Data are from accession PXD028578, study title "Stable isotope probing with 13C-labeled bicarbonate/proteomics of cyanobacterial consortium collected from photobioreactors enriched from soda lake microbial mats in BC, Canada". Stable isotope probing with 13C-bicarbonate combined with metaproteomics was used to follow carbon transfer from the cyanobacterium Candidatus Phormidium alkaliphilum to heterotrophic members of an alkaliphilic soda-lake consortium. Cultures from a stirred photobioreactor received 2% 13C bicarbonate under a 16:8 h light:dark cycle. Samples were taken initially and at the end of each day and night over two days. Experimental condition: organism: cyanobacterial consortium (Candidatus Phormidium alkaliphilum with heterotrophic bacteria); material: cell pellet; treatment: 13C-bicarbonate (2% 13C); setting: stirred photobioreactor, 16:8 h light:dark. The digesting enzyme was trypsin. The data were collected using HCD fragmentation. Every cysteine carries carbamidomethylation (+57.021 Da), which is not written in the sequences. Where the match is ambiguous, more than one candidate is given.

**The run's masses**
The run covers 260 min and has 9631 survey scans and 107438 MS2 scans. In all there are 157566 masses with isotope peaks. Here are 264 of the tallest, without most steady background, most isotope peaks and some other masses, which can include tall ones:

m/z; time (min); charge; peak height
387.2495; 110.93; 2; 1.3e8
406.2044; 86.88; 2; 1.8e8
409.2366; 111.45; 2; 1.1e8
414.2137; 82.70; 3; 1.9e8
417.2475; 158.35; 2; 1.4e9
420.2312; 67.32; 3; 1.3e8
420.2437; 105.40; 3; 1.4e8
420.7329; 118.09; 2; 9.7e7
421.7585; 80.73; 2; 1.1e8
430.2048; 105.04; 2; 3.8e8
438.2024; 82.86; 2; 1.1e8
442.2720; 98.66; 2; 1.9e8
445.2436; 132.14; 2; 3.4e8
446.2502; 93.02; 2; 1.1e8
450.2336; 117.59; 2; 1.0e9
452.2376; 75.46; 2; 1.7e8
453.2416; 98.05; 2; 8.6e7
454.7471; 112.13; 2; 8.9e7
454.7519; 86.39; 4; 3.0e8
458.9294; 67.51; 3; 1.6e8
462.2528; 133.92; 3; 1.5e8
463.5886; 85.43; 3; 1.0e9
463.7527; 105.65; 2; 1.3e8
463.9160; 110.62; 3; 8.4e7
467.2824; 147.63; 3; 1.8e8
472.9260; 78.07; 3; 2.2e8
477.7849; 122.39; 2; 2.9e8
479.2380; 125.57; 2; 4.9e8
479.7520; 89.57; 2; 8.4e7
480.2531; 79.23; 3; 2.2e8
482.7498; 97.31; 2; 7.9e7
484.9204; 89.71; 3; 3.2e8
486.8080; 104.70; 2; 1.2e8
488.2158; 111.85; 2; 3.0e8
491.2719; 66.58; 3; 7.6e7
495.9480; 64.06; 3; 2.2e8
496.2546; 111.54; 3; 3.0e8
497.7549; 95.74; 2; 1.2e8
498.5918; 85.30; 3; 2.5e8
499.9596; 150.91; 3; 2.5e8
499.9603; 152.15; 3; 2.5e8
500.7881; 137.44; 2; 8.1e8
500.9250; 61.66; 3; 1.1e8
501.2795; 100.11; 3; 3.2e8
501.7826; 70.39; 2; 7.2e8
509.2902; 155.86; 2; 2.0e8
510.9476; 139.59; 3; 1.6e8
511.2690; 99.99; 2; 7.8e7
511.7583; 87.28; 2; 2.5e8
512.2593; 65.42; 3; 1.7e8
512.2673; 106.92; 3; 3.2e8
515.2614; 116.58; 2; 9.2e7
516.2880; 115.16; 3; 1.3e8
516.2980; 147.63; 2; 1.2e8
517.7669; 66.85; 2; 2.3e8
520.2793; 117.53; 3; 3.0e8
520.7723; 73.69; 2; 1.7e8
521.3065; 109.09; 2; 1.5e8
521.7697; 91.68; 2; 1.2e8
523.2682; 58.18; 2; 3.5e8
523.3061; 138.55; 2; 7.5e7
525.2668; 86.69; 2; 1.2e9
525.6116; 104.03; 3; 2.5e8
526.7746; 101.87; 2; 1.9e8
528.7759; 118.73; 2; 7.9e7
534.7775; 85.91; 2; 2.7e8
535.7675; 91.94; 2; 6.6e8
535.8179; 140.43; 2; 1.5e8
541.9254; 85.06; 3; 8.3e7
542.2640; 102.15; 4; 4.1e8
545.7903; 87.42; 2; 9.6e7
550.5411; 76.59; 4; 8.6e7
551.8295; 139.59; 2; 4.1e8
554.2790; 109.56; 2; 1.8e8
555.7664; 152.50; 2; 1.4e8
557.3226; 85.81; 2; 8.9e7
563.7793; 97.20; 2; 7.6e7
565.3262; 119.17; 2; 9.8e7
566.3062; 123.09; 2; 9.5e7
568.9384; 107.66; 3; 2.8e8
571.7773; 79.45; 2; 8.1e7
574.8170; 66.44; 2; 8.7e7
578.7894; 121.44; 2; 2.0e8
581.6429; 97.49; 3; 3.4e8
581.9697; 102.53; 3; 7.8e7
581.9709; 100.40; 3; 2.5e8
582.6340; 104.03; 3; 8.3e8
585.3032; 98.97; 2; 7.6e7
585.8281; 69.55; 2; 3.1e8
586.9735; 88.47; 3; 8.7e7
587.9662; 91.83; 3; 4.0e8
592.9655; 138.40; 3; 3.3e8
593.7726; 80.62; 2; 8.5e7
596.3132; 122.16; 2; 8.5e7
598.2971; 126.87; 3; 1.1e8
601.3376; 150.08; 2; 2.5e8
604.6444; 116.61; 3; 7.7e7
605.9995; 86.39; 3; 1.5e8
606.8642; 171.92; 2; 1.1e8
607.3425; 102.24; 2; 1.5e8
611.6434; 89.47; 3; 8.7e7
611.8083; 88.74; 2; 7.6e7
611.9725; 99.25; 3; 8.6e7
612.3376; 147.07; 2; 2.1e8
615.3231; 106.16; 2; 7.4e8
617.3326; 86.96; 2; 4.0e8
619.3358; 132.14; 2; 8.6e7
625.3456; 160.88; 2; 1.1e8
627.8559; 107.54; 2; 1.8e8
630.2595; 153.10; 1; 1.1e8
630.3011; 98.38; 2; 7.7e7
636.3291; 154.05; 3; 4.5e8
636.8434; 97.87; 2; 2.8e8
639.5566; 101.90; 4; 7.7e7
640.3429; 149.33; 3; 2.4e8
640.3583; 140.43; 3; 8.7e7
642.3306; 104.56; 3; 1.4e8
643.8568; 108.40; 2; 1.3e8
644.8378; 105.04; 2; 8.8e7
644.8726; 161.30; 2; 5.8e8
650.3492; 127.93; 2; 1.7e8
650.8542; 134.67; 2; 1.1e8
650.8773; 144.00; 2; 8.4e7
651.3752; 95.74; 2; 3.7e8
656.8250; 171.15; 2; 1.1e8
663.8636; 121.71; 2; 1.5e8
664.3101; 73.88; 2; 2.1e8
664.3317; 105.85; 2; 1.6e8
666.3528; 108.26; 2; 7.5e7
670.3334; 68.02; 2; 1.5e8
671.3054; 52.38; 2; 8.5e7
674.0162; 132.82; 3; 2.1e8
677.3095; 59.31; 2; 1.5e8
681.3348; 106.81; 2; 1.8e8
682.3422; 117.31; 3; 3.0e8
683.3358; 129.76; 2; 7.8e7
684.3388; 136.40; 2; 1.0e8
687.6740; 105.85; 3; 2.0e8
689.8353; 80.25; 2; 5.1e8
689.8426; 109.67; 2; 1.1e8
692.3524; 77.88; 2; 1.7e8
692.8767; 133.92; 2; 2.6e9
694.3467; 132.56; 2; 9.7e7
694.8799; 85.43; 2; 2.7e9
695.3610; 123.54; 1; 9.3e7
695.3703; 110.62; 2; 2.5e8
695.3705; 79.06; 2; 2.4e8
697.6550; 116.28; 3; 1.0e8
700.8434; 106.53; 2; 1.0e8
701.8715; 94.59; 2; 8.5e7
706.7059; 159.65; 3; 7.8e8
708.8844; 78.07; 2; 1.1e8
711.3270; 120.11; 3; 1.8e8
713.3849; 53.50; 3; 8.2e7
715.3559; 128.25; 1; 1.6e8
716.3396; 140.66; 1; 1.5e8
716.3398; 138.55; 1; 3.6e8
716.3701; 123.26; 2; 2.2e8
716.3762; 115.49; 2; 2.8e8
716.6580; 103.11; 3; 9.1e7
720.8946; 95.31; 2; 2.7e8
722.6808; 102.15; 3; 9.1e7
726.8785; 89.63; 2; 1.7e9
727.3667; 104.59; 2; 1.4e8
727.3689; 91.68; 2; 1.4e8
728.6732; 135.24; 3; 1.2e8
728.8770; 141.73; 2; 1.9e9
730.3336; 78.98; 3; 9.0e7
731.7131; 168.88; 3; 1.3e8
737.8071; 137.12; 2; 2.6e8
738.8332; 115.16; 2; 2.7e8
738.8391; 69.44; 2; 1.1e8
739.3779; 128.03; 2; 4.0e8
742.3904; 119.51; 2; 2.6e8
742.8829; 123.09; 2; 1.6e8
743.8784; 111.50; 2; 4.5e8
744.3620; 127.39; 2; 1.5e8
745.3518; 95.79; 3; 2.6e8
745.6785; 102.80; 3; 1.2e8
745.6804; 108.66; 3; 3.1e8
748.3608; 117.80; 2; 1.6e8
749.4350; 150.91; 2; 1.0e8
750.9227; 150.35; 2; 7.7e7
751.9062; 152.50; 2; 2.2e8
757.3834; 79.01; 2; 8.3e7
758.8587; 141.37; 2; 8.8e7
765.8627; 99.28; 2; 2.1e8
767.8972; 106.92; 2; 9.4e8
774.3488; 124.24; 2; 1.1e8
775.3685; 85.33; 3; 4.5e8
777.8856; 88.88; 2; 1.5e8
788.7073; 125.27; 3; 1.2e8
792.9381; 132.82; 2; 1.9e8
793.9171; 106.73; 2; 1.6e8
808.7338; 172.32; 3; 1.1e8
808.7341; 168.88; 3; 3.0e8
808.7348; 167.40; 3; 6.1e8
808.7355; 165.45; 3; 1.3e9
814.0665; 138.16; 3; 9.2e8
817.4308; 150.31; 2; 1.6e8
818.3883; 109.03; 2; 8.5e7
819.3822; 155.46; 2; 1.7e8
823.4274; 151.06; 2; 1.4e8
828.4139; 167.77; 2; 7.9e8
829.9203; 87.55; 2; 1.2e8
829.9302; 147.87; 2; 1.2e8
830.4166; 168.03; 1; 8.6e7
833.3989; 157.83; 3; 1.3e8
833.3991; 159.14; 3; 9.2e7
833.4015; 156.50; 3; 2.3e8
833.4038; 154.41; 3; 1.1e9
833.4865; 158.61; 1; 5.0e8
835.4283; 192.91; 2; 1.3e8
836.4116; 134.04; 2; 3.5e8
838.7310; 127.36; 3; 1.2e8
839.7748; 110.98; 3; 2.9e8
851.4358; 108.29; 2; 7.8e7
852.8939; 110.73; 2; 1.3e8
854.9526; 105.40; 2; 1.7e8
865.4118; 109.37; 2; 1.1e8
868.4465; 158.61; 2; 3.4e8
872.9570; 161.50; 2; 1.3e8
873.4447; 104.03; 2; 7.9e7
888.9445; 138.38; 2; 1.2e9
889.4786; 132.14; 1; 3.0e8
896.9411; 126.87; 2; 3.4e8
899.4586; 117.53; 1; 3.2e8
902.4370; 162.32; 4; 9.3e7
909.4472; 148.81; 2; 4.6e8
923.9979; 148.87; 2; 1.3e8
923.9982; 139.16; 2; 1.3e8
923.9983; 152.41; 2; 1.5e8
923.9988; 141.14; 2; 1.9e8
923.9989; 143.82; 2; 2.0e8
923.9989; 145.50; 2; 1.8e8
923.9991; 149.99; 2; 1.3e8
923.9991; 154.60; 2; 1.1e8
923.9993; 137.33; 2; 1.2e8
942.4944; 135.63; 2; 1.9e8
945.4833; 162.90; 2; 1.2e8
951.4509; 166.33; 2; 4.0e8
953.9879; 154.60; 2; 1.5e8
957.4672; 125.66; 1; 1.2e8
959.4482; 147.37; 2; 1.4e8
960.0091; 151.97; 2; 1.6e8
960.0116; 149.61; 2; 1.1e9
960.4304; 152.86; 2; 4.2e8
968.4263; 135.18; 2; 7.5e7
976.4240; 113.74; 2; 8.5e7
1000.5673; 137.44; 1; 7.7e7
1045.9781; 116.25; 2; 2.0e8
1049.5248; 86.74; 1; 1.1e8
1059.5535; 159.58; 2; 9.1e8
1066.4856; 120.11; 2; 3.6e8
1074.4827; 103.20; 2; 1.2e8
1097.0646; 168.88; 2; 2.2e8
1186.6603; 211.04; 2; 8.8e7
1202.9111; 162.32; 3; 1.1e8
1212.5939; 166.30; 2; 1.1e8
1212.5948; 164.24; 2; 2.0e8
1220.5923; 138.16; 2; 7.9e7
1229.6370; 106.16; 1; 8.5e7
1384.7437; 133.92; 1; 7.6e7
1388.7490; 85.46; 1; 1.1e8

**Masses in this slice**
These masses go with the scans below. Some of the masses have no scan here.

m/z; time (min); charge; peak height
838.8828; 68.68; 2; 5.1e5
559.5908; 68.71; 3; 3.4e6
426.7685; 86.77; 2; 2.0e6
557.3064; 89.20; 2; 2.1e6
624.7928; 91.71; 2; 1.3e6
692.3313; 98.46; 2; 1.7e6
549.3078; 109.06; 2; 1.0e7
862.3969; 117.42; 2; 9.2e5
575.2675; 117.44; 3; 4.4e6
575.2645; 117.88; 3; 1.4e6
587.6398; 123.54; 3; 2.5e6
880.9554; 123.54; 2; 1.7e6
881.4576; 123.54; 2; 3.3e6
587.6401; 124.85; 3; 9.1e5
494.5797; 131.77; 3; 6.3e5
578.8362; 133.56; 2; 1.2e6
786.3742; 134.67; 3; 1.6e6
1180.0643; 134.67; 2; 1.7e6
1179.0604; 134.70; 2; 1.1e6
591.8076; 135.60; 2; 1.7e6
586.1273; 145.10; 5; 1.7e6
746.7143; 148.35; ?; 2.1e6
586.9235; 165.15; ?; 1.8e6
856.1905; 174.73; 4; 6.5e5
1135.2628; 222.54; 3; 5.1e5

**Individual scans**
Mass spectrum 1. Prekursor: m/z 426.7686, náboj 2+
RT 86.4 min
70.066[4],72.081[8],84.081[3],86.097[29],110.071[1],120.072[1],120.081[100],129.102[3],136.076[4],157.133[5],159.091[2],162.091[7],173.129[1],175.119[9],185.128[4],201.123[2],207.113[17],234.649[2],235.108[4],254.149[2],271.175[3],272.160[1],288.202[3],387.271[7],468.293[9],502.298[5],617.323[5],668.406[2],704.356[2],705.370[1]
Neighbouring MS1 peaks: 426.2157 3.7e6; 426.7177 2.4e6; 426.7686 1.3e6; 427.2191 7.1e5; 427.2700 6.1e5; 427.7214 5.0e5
Candidate: IASLPPVR, probable, 90%
Interpreted peaks:
mz,ion
175.119,y1
468.293,y4
234.649,y4++
668.406,y6
185.128,b2
272.160,b3
254.149,b3-H2O
157.133,a2
70.066,immonium P
72.081,immonium V
86.097,immonium L/I
Probably co-isolated: FSDDVLR (2+, m/z 426.22): b2 235.108, y2 288.202, y3 387.271, y4 502.298, y5 617.323, y6 704.356

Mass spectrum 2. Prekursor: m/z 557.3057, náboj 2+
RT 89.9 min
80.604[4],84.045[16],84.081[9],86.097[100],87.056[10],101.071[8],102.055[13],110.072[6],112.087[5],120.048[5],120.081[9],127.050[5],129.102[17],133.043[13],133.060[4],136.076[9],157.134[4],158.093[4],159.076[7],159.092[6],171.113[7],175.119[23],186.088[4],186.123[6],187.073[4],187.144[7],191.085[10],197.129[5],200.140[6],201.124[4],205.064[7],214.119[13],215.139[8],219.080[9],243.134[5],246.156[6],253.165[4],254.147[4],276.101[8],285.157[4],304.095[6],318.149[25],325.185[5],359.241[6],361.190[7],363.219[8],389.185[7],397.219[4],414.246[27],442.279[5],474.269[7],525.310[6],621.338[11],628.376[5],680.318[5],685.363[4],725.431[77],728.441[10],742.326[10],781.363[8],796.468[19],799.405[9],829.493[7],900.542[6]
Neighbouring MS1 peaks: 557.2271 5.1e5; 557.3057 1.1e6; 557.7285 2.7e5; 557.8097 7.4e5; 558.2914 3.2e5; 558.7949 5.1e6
Candidate: LGM[Oxidation]APTIPAAR, secure, 99%
Interpreted peaks:
mz,ion
175.119,y1
246.156,y2
414.246,y4
628.376,y6
725.431,y7
363.219,y7++
796.468,y8
171.113,b2
318.149,b3
389.185,b4
158.093,y1-NH3
397.219,y4-NH3
325.185,b4-CH4SO
361.190,a4
525.310,prec-CH4SO++
187.144,int(TI-CO)
191.085,int(M[Oxidation]A-CO)
197.129,int(TI-H2O)
205.064,int(GM[Oxidation])
215.139,int(TI)
219.080,int(M[Oxidation]A)
276.101,int(GM[Oxidation]A)
86.097,immonium L/I
112.087,immonium R-NH3

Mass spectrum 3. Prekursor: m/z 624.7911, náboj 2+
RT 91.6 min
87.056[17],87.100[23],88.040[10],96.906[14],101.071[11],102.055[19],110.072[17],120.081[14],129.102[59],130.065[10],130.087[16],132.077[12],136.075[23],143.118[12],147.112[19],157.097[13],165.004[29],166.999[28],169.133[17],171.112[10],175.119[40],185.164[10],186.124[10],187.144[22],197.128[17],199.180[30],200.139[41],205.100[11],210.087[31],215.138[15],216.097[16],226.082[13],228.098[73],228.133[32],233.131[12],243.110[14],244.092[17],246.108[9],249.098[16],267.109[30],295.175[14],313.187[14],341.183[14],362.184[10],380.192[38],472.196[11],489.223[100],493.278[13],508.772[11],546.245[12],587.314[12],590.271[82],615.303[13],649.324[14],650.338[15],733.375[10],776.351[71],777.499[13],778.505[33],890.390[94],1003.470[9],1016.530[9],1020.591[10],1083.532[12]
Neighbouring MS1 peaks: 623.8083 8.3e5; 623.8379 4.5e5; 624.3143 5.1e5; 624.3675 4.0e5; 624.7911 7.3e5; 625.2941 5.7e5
Candidate: GSTINWTPCGR, secure, 99%
Interpreted peaks:
mz,ion
175.119,y1
489.223,y4
590.271,y5
776.351,y6
890.390,y7
1003.470,y8
246.108,b3
472.196,y4-NH3
228.098,b3-H2O
341.183,b4-H2O
87.056,immonium N

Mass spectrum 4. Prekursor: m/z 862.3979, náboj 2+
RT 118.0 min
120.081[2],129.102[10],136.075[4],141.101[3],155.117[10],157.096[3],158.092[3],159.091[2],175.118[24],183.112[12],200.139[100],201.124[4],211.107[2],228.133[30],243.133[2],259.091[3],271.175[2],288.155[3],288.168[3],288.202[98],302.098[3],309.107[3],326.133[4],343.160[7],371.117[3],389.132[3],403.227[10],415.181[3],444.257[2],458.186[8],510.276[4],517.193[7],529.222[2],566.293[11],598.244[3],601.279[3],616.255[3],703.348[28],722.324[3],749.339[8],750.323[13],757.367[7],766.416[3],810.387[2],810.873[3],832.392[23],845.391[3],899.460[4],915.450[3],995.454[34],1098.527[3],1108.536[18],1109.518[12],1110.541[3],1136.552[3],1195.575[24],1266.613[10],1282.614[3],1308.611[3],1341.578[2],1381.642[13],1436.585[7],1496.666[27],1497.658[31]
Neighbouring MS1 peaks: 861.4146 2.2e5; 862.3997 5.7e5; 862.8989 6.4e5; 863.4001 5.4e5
Candidate: NIDDASLYEHYDLR, secure, 99%
Interpreted peaks:
mz,ion
175.118,y1
288.202,y2
403.227,y3
566.293,y4
703.348,y5
832.392,y6
995.454,y7
1108.536,y8
1195.575,y9
1266.613,y10
1381.642,y11
1496.666,y12
228.133,b2
343.160,b3
458.186,b4
529.222,b5
616.255,b6
1436.585,b12
158.092,y1-NH3
271.175,y2-NH3
211.107,b2-NH3
326.133,b3-NH3
598.244,b6-H2O
200.139,a2
183.112,int(SL-H2O)
201.124,int(SL)
302.098,int(DDA)
389.132,int(DDAS)
415.181,int(IDDA)
136.075,immonium Y
1497.658,y12 iso1

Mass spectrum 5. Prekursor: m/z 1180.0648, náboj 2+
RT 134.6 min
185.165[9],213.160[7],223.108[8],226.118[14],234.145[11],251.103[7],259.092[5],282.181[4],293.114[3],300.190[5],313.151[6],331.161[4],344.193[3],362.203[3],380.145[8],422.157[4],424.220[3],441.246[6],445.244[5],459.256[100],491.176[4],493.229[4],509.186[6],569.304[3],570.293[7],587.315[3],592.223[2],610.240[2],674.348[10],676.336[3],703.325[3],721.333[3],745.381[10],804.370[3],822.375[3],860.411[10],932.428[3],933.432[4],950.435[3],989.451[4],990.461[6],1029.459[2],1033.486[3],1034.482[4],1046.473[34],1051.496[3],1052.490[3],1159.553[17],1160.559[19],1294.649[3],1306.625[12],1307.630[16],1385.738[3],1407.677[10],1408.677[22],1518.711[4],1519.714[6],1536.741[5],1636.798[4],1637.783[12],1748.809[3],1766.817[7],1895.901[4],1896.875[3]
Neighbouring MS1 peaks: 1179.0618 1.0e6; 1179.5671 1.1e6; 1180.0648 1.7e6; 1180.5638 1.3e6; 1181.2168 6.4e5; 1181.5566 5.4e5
Candidate: LVSYEETQTFLGEDASQPQSK via the M+2 peak, secure, 99%
Interpreted peaks:
mz,ion
234.145,y2
362.203,y3
459.256,y4
587.315,y5
674.348,y6
745.381,y7
860.411,y8
989.451,y9
1046.473,y10
1159.553,y11
1306.625,y12
1407.677,y13
1636.798,y15
1029.459,y18++
213.160,b2
300.190,b3
721.333,b6
822.375,b7
950.435,b8
1051.496,b9
344.193,y3-H2O
441.246,y4-H2O
569.304,y5-H2O
570.293,y5-NH3
1518.711,y14-NH3
1748.809,y16-NH3
282.181,b3-H2O
445.244,b4-H2O
703.325,b6-H2O
804.370,b7-H2O
932.428,b8-H2O
933.432,b8-NH3
1033.486,b9-H2O
1034.482,b9-NH3
185.165,a2
223.108,int(SY-CO)
226.118,int(QP)
251.103,int(SY)
259.092,int(EE)
293.114,int(YE)
313.151,int(SQP)
331.161,int(TQT)
380.145,int(SYE)
422.157,int(YEE)
509.186,int(SYEE)
990.461,y9 iso1
1160.559,y11 iso1
1307.630,y12 iso1
1408.677,y13 iso1
1519.714,y14-NH3 iso1

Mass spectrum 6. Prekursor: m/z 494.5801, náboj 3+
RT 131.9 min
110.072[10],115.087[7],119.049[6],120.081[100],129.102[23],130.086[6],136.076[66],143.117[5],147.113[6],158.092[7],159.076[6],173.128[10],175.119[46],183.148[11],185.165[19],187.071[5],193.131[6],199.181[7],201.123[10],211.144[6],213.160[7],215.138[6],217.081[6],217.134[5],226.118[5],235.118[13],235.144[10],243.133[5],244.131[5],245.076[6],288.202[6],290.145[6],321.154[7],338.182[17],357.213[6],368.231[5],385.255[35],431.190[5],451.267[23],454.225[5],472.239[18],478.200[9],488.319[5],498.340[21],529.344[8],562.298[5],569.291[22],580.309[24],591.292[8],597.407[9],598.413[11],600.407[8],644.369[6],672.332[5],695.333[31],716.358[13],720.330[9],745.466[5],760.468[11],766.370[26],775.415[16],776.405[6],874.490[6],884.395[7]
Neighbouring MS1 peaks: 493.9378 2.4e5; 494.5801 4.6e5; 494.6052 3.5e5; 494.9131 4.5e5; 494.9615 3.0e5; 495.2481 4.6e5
Candidate: DKIDPFADELYR, secure, 99%
Interpreted peaks:
mz,ion
175.119,y1
338.182,y2
451.267,y3
580.309,y4
695.333,y5
766.370,y6
244.131,b2
357.213,b3
472.239,b4
569.291,b5
716.358,b6
158.092,y1-NH3
321.154,y2-NH3
562.298,y4-H2O
226.118,b2-H2O
454.225,b4-H2O
159.076,int(AD-CO)
187.071,int(AD)
215.138,int(EL-CO)
217.081,int(DE-CO)
243.133,int(EL)
245.076,int(DE)
431.190,int(DPFA)
120.081,immonium F
136.076,immonium Y

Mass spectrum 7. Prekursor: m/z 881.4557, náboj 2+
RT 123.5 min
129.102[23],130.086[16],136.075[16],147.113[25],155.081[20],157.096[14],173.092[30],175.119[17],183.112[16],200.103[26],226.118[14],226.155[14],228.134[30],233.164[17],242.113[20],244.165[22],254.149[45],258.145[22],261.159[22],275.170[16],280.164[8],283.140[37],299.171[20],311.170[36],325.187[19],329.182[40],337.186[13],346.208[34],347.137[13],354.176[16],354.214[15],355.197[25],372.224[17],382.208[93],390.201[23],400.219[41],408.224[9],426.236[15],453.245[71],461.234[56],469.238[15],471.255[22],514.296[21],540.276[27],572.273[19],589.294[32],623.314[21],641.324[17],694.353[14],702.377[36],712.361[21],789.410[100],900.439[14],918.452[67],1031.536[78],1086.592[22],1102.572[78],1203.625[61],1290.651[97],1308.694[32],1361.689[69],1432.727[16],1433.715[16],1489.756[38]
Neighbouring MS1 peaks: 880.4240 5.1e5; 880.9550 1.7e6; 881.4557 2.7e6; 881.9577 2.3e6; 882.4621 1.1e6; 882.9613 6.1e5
Candidate: ATVGAASTALESLQDAQK via the M+1 peak, secure, 99%
Interpreted peaks:
mz,ion
147.113,y1
275.170,y2
346.208,y3
461.234,y4
589.294,y5
702.377,y6
789.410,y7
918.452,y8
1031.536,y9
1102.572,y10
1203.625,y11
1290.651,y12
1361.689,y13
1432.727,y14
1489.756,y15
173.092,b2
329.182,b4
400.219,b5
471.255,b6
129.102,y1-H2O
130.086,y1-NH3
258.145,y2-NH3
900.439,y8-H2O
155.081,b2-H2O
254.149,b3-H2O
311.170,b4-H2O
382.208,b5-H2O
453.245,b6-H2O
540.276,b7-H2O
641.324,b8-H2O
712.361,b9-H2O
244.165,a3
372.224,a5
157.096,int(VG)
200.103,int(AQ)
228.134,int(VGA)
299.171,int(VGAA)

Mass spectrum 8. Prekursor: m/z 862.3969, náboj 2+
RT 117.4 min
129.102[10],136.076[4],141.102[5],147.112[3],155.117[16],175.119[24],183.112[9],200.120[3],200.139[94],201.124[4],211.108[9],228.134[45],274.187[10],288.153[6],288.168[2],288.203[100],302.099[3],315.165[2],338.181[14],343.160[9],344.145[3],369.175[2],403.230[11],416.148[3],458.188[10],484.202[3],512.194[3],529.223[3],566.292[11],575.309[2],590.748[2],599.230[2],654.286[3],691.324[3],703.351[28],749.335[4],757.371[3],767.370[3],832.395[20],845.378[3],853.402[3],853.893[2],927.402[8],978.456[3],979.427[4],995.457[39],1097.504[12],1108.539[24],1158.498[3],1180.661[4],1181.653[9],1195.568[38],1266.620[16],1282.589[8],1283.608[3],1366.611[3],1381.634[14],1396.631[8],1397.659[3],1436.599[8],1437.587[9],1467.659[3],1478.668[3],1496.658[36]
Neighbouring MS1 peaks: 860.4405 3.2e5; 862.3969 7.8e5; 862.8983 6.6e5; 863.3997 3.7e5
Same precursor as scan 4. Shared peaks include scan 4's y5, y6, y7, y8, y9, y10, y11 and y12.
Candidate: NIDDASLYEHYDLR, secure, 99%
Interpreted peaks:
mz,ion
175.119,y1
288.203,y2
403.230,y3
566.292,y4
703.351,y5
832.395,y6
995.457,y7
1108.539,y8
1195.568,y9
1266.620,y10
1381.634,y11
691.324,y11++
1496.658,y12
228.134,b2
343.160,b3
458.188,b4
529.223,b5
1158.498,b10
1436.599,b12
1478.668,y12-H2O
211.108,b2-NH3
512.194,b5-NH3
599.230,b6-NH3
200.139,a2
315.165,a3
853.402,prec-H2O++
853.893,prec-NH3++
183.112,int(SL-H2O)
201.124,int(SL)
302.099,int(DDA)
344.145,int(IDD)
136.076,immonium Y

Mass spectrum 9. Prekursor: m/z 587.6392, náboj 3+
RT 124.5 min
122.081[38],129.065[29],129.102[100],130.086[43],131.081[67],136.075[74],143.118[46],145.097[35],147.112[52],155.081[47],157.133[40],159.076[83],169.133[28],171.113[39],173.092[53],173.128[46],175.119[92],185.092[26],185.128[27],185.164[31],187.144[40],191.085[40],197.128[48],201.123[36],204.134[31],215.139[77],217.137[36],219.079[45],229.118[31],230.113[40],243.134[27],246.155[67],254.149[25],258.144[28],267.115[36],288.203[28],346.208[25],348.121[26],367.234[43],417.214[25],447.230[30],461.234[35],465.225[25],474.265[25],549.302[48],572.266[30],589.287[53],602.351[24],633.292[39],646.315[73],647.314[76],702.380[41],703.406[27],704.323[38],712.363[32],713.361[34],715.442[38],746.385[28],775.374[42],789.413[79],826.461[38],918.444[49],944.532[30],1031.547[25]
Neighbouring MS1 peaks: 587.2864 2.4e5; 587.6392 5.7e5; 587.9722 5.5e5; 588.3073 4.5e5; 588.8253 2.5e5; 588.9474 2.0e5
Candidate: ATVGAASTALESLQDAQK, secure, 99%
Interpreted peaks:
mz,ion
147.112,y1
346.208,y3
461.234,y4
589.287,y5
702.380,y6
789.413,y7
918.444,y8
1031.547,y9
173.092,b2
129.102,y1-H2O
130.086,y1-NH3
258.144,y2-NH3
572.266,y5-NH3
155.081,b2-H2O
254.149,b3-H2O
712.363,b9-H2O
145.097,a2
230.113,int(AAS)

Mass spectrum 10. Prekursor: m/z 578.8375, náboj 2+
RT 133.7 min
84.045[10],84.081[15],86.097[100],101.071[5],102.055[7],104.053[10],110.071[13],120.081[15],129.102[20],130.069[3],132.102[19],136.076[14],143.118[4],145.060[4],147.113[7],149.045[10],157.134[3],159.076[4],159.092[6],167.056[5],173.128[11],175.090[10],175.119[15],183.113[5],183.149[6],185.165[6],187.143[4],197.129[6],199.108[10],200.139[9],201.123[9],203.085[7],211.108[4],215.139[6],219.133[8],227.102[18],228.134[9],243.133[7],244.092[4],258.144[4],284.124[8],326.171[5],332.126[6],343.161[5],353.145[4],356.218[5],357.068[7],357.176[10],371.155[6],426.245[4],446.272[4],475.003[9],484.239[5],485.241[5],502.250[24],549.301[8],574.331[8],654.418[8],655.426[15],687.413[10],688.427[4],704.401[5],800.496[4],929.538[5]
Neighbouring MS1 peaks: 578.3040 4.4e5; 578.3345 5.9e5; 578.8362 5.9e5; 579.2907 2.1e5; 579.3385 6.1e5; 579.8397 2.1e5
Candidate: INELIQALSR, secure, 99%
Interpreted peaks:
mz,ion
175.119,y1
446.272,y4
574.331,y5
687.413,y6
800.496,y7
929.538,y8
228.134,b2
357.176,b3
211.108,b2-NH3
200.139,a2
356.218,int(ELI)
84.045,immonium E-H2O
86.097,immonium L/I
101.071,immonium Q
102.055,immonium E

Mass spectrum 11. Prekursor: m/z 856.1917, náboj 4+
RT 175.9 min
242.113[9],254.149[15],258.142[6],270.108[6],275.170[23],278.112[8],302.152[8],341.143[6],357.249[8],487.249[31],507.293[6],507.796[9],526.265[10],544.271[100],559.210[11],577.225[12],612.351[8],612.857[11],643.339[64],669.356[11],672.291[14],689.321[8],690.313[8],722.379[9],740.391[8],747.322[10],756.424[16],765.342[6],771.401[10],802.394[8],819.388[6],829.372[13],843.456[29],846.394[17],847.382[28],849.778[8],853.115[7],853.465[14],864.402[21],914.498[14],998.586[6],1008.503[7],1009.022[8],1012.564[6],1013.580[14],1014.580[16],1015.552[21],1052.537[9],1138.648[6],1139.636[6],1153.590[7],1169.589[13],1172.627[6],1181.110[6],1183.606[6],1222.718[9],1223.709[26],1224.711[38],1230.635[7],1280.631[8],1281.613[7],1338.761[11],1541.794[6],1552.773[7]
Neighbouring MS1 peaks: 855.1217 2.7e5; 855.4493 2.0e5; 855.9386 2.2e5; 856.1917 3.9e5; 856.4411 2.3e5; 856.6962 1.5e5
Candidate: ETYNSLGVPVGSTVQAIQAM[Oxidation]KDVTASLVGPDAGK via the M+2 peak, uncertain, 55%; ETYNSLGVPVGSTVQAIQ[Deamidated]AM[Oxidation]KDVTASLVGPDAGK via the M+1 peak, outside chance, 20%; ETYNSLGVPVGSTVQ[Deamidated]AIQAM[Oxidation]KDVTASLVGPDAGK via the M+1 peak, outside chance, 10%
Interpreted peaks for the leading candidate:
mz,ion
275.170,y3
487.249,y5
544.271,y6
643.339,y7
756.424,y8
843.456,y9
914.498,y10
765.342,b7
864.402,b8
258.142,y3-NH3
526.265,y6-H2O
577.225,b5-H2O
690.313,b6-H2O
747.322,b7-H2O
846.394,b8-H2O
847.382,b8-NH3
1280.631,b25-NH3++
254.149,int(GVP)
270.108,int(GPD)
278.112,int(YN)
341.143,int(GPDA)

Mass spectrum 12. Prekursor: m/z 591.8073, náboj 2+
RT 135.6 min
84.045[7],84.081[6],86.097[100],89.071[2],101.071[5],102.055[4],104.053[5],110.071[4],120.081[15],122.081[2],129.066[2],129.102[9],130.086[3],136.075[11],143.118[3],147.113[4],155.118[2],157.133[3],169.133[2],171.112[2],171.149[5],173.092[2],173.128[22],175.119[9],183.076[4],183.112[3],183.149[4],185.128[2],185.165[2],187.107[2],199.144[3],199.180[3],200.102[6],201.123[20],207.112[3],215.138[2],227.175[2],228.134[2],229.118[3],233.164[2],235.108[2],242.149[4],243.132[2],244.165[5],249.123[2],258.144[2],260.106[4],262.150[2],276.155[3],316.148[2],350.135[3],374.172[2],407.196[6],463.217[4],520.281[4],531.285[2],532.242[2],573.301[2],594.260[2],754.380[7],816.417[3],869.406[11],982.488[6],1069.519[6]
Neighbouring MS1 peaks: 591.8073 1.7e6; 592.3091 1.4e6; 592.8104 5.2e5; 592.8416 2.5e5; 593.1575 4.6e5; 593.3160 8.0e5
Candidate: ISIDYALMEK, secure, 99%
Interpreted peaks:
mz,ion
147.113,y1
276.155,y2
407.196,y3
520.281,y4
754.380,y6
869.406,y7
982.488,y8
1069.519,y9
201.123,b2
129.102,y1-H2O
130.086,y1-NH3
258.144,y2-H2O
573.301,y5-H2O
183.112,b2-H2O
173.128,a2
157.133,int(AL-CO)
185.128,int(AL)
207.112,int(YA-CO)
229.118,int(ID)
235.108,int(YA)
316.148,int(SID)
350.135,int(DYA)
374.172,int(LME)
463.217,int(IDYA)
84.045,immonium E-H2O
84.081,immonium K-NH3
86.097,immonium L/I
102.055,immonium E
104.053,immonium M
136.075,immonium Y

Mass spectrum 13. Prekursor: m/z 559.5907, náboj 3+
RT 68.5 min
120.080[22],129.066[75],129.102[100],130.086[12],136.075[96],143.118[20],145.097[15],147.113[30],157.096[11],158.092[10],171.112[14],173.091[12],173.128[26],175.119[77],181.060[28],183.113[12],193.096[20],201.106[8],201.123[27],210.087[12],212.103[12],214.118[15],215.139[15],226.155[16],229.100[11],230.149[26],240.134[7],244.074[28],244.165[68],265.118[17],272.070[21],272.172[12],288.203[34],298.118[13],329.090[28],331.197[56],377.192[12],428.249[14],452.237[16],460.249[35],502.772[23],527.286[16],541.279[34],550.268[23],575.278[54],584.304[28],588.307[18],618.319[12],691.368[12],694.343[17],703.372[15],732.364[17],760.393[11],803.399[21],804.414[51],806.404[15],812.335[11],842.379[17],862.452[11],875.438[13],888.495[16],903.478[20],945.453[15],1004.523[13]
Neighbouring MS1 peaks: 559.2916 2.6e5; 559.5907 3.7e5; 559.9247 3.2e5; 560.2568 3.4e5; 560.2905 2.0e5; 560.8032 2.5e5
Candidate: ECGYYTVTKN[Deamidated]GVER, secure, 99%
Interpreted peaks:
mz,ion
175.119,y1
460.249,y4
575.278,y5
703.372,y6
804.414,y7
903.478,y8
1004.523,y9
502.772,y9++
584.304,y10++
694.343,y12++
158.092,y1-NH3
272.070,b2-H2O
329.090,b3-H2O
136.075,immonium Y

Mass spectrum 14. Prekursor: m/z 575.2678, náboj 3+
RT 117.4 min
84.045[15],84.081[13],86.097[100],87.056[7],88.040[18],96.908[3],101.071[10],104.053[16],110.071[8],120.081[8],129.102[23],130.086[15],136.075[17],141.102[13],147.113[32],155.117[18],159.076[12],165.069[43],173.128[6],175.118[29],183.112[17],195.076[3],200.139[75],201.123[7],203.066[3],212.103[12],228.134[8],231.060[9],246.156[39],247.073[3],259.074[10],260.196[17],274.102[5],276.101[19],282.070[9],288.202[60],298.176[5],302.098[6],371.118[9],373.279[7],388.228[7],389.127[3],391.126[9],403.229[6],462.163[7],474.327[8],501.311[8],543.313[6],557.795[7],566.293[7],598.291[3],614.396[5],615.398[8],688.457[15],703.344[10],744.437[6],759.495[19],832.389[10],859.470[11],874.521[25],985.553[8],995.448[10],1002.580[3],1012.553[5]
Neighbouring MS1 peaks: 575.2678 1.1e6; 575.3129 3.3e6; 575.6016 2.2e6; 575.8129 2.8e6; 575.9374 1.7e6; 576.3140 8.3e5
The same neutral mass as scan 4, in a different charge state. Recurring here: that scan's b2, y1, y2, y3, y4, y5, y6 and y7.
Candidate: NIDDASLYEHYDLR, secure, 99%
Interpreted peaks:
mz,ion
175.118,y1
288.202,y2
403.229,y3
566.293,y4
703.344,y5
832.389,y6
995.448,y7
598.291,y9++
228.134,b2
87.056,a1
200.139,a2
274.102,int(DAS)
302.098,int(DDA)
389.127,int(DDAS)
84.045,immonium E-H2O
86.097,immonium L/I
88.040,immonium D
110.071,immonium H
136.075,immonium Y
Probably co-isolated: M[Oxidation]QDAITTLIK (2+, m/z 575.31): y1 147.113, y2 260.196, b2 276.101, y3 373.279, b3 391.126, b4 462.163, y4 474.327, y6 688.457, y7 759.495, y8 874.521, y9 1002.580

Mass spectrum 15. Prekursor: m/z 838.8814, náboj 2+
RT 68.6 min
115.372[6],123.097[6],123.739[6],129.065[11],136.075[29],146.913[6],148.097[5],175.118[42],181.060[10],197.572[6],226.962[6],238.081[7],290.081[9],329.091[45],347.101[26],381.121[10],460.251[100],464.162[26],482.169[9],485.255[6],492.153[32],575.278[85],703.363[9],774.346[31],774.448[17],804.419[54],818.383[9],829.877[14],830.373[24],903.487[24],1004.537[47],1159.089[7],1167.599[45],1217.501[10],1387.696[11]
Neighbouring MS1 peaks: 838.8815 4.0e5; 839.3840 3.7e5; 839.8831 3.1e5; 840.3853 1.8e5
The same neutral mass as scan 13, in a different charge state and at about the same time. Recurring here: scan 13's y1, y4, y5, y7, y8 and y9.
Candidate: ECGYYTVTKN[Deamidated]GVER, secure, 99%
Interpreted peaks:
mz,ion
175.118,y1
460.251,y4
575.278,y5
804.419,y7
903.487,y8
1004.537,y9
1167.599,y10
1387.696,y12
290.081,b2
347.101,b3
329.091,b3-H2O
492.153,b4-H2O
829.877,prec-H2O++
830.373,prec-NH3++
381.121,int(CGY)
136.075,immonium Y

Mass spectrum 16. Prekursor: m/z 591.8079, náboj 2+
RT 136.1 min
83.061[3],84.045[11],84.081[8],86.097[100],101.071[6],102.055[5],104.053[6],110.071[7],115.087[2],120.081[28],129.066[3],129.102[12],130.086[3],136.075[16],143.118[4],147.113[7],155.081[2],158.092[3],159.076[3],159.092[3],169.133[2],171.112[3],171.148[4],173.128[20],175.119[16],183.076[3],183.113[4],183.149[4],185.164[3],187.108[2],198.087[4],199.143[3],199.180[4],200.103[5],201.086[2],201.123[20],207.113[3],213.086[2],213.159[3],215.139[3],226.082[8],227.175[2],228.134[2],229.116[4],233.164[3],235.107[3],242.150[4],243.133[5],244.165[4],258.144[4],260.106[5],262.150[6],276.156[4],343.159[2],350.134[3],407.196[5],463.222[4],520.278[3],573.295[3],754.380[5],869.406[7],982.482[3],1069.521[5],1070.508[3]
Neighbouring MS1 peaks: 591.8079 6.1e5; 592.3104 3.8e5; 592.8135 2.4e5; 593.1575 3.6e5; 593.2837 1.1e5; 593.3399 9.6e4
Same precursor as scan 12. Shared peaks include that scan's y1, y2, y3, y4, y6, y7, y8 and y9.
Candidate: ISIDYALMEK, secure, 99%
Interpreted peaks:
mz,ion
147.113,y1
276.156,y2
407.196,y3
520.278,y4
754.380,y6
869.406,y7
982.482,y8
1069.521,y9
201.123,b2
129.102,y1-H2O
130.086,y1-NH3
258.144,y2-H2O
183.113,b2-H2O
173.128,a2
207.113,int(YA-CO)
229.116,int(ID)
235.107,int(YA)
350.134,int(DYA)
463.222,int(IDYA)
84.045,immonium E-H2O
84.081,immonium K-NH3
86.097,immonium L/I
102.055,immonium E
104.053,immonium M
136.075,immonium Y

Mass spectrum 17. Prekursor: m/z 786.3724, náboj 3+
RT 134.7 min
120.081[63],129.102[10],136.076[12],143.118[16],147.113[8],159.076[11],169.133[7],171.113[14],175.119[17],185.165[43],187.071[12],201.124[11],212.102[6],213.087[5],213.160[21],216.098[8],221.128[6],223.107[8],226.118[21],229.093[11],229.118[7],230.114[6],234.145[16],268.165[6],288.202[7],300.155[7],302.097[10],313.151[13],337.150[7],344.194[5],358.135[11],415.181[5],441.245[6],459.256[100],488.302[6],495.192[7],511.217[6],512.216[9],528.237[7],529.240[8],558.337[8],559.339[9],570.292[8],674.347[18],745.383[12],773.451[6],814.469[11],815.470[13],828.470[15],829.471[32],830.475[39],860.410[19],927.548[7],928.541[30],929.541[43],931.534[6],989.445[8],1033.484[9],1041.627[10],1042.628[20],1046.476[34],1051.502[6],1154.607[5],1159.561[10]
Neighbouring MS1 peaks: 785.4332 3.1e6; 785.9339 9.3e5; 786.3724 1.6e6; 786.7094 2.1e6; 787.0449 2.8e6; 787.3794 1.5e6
Candidate: LVSYEETQTFLGEDASQPQSK, probable, 90%
Interpreted peaks:
mz,ion
147.113,y1
234.145,y2
459.256,y4
674.347,y6
745.383,y7
860.410,y8
989.445,y9
1046.476,y10
1159.561,y11
213.160,b2
1051.502,b9
129.102,y1-H2O
344.194,y3-H2O
441.245,y4-H2O
221.128,y4-H2O++
570.292,y5-NH3
1033.484,b9-H2O
185.165,a2
143.118,int(LG-CO)
159.076,int(AS)
171.113,int(LG)
187.071,int(GE)
212.102,int(TQ-H2O)
216.098,int(SQ)
226.118,int(QP)
230.114,int(TQ)
300.155,int(LGE)
302.097,int(GED)
313.151,int(SQP)
415.181,int(LGED)
120.081,immonium F
136.076,immonium Y

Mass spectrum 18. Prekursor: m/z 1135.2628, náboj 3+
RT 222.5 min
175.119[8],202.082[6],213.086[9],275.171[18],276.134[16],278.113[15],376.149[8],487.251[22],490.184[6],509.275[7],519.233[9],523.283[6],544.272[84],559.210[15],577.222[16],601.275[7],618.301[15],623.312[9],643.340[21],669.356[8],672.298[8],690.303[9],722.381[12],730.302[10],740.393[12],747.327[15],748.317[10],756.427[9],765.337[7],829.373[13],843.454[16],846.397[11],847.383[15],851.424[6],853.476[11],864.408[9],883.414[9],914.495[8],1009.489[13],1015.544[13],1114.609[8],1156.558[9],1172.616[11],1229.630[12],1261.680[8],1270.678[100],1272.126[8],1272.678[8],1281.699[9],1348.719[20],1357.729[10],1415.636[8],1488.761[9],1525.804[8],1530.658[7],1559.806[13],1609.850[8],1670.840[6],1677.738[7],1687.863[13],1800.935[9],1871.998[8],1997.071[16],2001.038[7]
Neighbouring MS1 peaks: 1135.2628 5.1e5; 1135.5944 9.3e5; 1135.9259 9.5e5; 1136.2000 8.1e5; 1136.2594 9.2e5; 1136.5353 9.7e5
Candidate: ETYNSLGVPVGSTVQAIQAMKDVTASLVGPDAGK, probable, 90%
Interpreted peaks:
mz,ion
275.171,y3
487.251,y5
544.272,y6
643.340,y7
756.427,y8
843.454,y9
914.495,y10
1015.544,y11
1114.609,y12
1229.630,y13
1357.729,y14
1488.761,y15
1559.806,y16
1687.863,y17
1800.935,y18
1871.998,y19
1172.616,y24++
1270.678,y26++
1348.719,y28++
765.337,b7
864.408,b8
1670.840,y17-NH3
1261.680,y26-H2O++
213.086,b2-H2O
376.149,b3-H2O
490.184,b4-H2O
577.222,b5-H2O
690.303,b6-H2O
747.327,b7-H2O
748.317,b7-NH3
846.397,b8-H2O
847.383,b8-NH3
1272.126,b25-H2O++
202.082,int(NS)
278.113,int(YN)

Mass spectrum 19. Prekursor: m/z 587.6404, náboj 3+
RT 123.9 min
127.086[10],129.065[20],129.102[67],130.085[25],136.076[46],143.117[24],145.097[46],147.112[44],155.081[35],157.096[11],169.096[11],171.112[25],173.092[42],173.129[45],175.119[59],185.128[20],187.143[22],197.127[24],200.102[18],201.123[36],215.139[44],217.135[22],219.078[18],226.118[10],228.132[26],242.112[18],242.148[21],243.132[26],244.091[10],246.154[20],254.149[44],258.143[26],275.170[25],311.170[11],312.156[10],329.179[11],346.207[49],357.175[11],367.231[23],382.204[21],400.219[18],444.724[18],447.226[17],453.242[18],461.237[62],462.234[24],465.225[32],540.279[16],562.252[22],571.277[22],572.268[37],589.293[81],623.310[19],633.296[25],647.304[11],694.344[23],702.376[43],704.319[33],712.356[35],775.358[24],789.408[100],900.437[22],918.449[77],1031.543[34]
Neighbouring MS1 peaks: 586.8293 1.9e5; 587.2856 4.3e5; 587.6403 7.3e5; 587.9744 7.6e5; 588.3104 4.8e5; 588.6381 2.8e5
Same precursor as scan 9. Recurring here: scan 9's y1, y3, y4, y5, y6, y7, y8 and y9.
Candidate: ATVGAASTALESLQDAQK, secure, 99%
Interpreted peaks:
mz,ion
147.112,y1
275.170,y2
346.207,y3
461.237,y4
589.293,y5
702.376,y6
789.408,y7
918.449,y8
1031.543,y9
173.092,b2
329.179,b4
400.219,b5
129.102,y1-H2O
130.085,y1-NH3
258.143,y2-NH3
571.277,y5-H2O
572.268,y5-NH3
900.437,y8-H2O
155.081,b2-H2O
254.149,b3-H2O
311.170,b4-H2O
382.204,b5-H2O
453.242,b6-H2O
540.279,b7-H2O
712.356,b9-H2O
145.097,a2
129.065,int(GA)
157.096,int(VG)
173.129,int(TV-CO)
185.128,int(AL)
200.102,int(AQ)
201.123,int(TV)
215.139,int(LE-CO)
228.132,int(VGA)
242.148,int(LQ)
243.132,int(LE)
244.091,int(QD)
357.175,int(LQD)

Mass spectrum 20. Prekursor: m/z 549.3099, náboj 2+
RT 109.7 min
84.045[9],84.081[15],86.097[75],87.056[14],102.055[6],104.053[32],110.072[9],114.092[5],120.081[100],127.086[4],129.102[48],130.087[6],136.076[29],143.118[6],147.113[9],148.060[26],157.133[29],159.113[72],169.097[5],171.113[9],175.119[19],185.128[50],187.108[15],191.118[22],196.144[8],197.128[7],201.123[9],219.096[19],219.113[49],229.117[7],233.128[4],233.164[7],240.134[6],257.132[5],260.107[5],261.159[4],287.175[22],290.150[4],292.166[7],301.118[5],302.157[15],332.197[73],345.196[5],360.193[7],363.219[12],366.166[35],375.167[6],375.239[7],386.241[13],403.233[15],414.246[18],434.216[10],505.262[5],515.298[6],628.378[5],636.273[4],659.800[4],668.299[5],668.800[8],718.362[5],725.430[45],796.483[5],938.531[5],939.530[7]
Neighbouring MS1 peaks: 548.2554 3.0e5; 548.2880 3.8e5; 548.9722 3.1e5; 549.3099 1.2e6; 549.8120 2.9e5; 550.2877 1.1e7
Relative to scan 2, this peptide measures about 15.99 Da lighter. The peaks in common include scan 2's b2, y1, y4, y6, y7 and y7++. Moved by the same mass: that scan's b3 to 302.157.
Candidate: LGMAPTIPAAR, secure, 99%
Interpreted peaks:
mz,ion
175.119,y1
414.246,y4
628.378,y6
725.430,y7
363.219,y7++
171.113,b2
302.157,b3
143.118,a2
240.134,int(PAA)
260.107,int(GMA)
86.097,immonium L/I
104.053,immonium M

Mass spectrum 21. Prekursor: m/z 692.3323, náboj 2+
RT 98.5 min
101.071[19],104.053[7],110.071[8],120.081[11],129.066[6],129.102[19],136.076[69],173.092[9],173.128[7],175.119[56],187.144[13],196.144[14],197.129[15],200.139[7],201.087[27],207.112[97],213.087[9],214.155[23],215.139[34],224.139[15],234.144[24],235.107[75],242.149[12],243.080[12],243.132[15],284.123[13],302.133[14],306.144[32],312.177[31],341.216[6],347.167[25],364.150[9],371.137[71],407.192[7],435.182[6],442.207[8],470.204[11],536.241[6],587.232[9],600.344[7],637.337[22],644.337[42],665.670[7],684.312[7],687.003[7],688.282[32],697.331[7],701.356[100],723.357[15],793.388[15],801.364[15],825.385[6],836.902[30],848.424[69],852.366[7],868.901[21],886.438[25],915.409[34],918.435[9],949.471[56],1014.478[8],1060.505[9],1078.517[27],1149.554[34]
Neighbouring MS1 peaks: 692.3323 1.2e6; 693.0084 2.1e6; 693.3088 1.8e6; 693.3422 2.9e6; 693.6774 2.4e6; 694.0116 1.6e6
Candidate: AYAETFGPTVGDR, secure, 99%
Interpreted peaks:
mz,ion
175.119,y1
347.167,y3
644.337,y6
701.356,y7
848.424,y8
949.471,y9
1078.517,y10
1149.554,y11
235.107,b2
306.144,b3
435.182,b4
1060.505,y10-H2O
207.112,a2
407.192,a4
173.092,int(AE-CO)
201.087,int(AE)
284.123,int(AET-H2O)
302.133,int(AET)
364.150,int(YAE)
120.081,immonium F
136.076,immonium Y

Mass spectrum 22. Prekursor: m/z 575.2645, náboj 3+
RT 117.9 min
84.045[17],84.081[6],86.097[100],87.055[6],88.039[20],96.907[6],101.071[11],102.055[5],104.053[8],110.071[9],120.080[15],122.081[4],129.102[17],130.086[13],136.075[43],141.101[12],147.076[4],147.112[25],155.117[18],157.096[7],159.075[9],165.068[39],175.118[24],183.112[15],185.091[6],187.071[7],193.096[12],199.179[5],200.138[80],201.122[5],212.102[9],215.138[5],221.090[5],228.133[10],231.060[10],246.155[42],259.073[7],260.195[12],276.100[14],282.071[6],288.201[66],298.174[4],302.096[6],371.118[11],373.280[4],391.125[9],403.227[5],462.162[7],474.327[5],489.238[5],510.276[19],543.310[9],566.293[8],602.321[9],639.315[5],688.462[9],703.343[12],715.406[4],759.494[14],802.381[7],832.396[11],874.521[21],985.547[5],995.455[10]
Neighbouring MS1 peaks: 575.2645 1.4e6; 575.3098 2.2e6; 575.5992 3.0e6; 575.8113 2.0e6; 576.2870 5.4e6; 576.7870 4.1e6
Same neutral mass as scan 8, at another charge and at about the same time. The peaks in common include that scan's b2, y1, y2, y3, y4, y5, y6 and y7.
Candidate: NIDDASLYEHYDLR, probable, 90%
Interpreted peaks:
mz,ion
175.118,y1
288.201,y2
403.227,y3
566.293,y4
703.343,y5
832.396,y6
995.455,y7
228.133,b2
87.055,a1
200.138,a2
159.075,int(AS)
183.112,int(SL-H2O)
187.071,int(DA)
201.122,int(SL)
231.060,int(DD)
302.096,int(DDA)
84.045,immonium E-H2O
86.097,immonium L/I
88.039,immonium D
102.055,immonium E
110.071,immonium H
136.075,immonium Y
Probably co-isolated: M[Oxidation]QDAITTLIK (2+, m/z 575.31): y1 147.112, y2 260.195, b2 276.100, y3 373.280, b3 391.125, b4 462.162, y4 474.327, y7 759.494, y8 874.521

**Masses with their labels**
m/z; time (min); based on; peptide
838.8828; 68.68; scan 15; ECGYYTVTKN[Deamidated]GVER
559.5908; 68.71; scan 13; ECGYYTVTKN[Deamidated]GVER
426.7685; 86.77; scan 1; IASLPPVR
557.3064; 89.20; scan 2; LGM[Oxidation]APTIPAAR
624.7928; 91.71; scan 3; GSTINWTPCGR
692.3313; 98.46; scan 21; AYAETFGPTVGDR
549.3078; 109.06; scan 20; LGMAPTIPAAR
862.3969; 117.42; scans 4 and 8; NIDDASLYEHYDLR
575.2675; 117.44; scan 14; NIDDASLYEHYDLR
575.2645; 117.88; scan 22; NIDDASLYEHYDLR
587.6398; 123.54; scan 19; ATVGAASTALESLQDAQK
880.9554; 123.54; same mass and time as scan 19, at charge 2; ATVGAASTALESLQDAQK
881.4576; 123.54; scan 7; ATVGAASTALESLQDAQK via the M+1 peak
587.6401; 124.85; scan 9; ATVGAASTALESLQDAQK
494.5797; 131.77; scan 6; DKIDPFADELYR
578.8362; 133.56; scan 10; INELIQALSR
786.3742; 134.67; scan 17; LVSYEETQTFLGEDASQPQSK
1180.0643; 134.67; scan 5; LVSYEETQTFLGEDASQPQSK via the M+2 peak
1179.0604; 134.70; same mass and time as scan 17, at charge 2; LVSYEETQTFLGEDASQPQSK
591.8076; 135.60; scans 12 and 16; ISIDYALMEK
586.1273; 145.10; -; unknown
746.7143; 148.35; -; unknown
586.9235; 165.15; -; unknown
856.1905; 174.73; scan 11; ETYNSLGVPVGSTVQAIQAM[Oxidation]KDVTASLVGPDAGK via the M+2 peak (uncertain)
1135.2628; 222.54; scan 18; ETYNSLGVPVGSTVQAIQAMKDVTASLVGPDAGK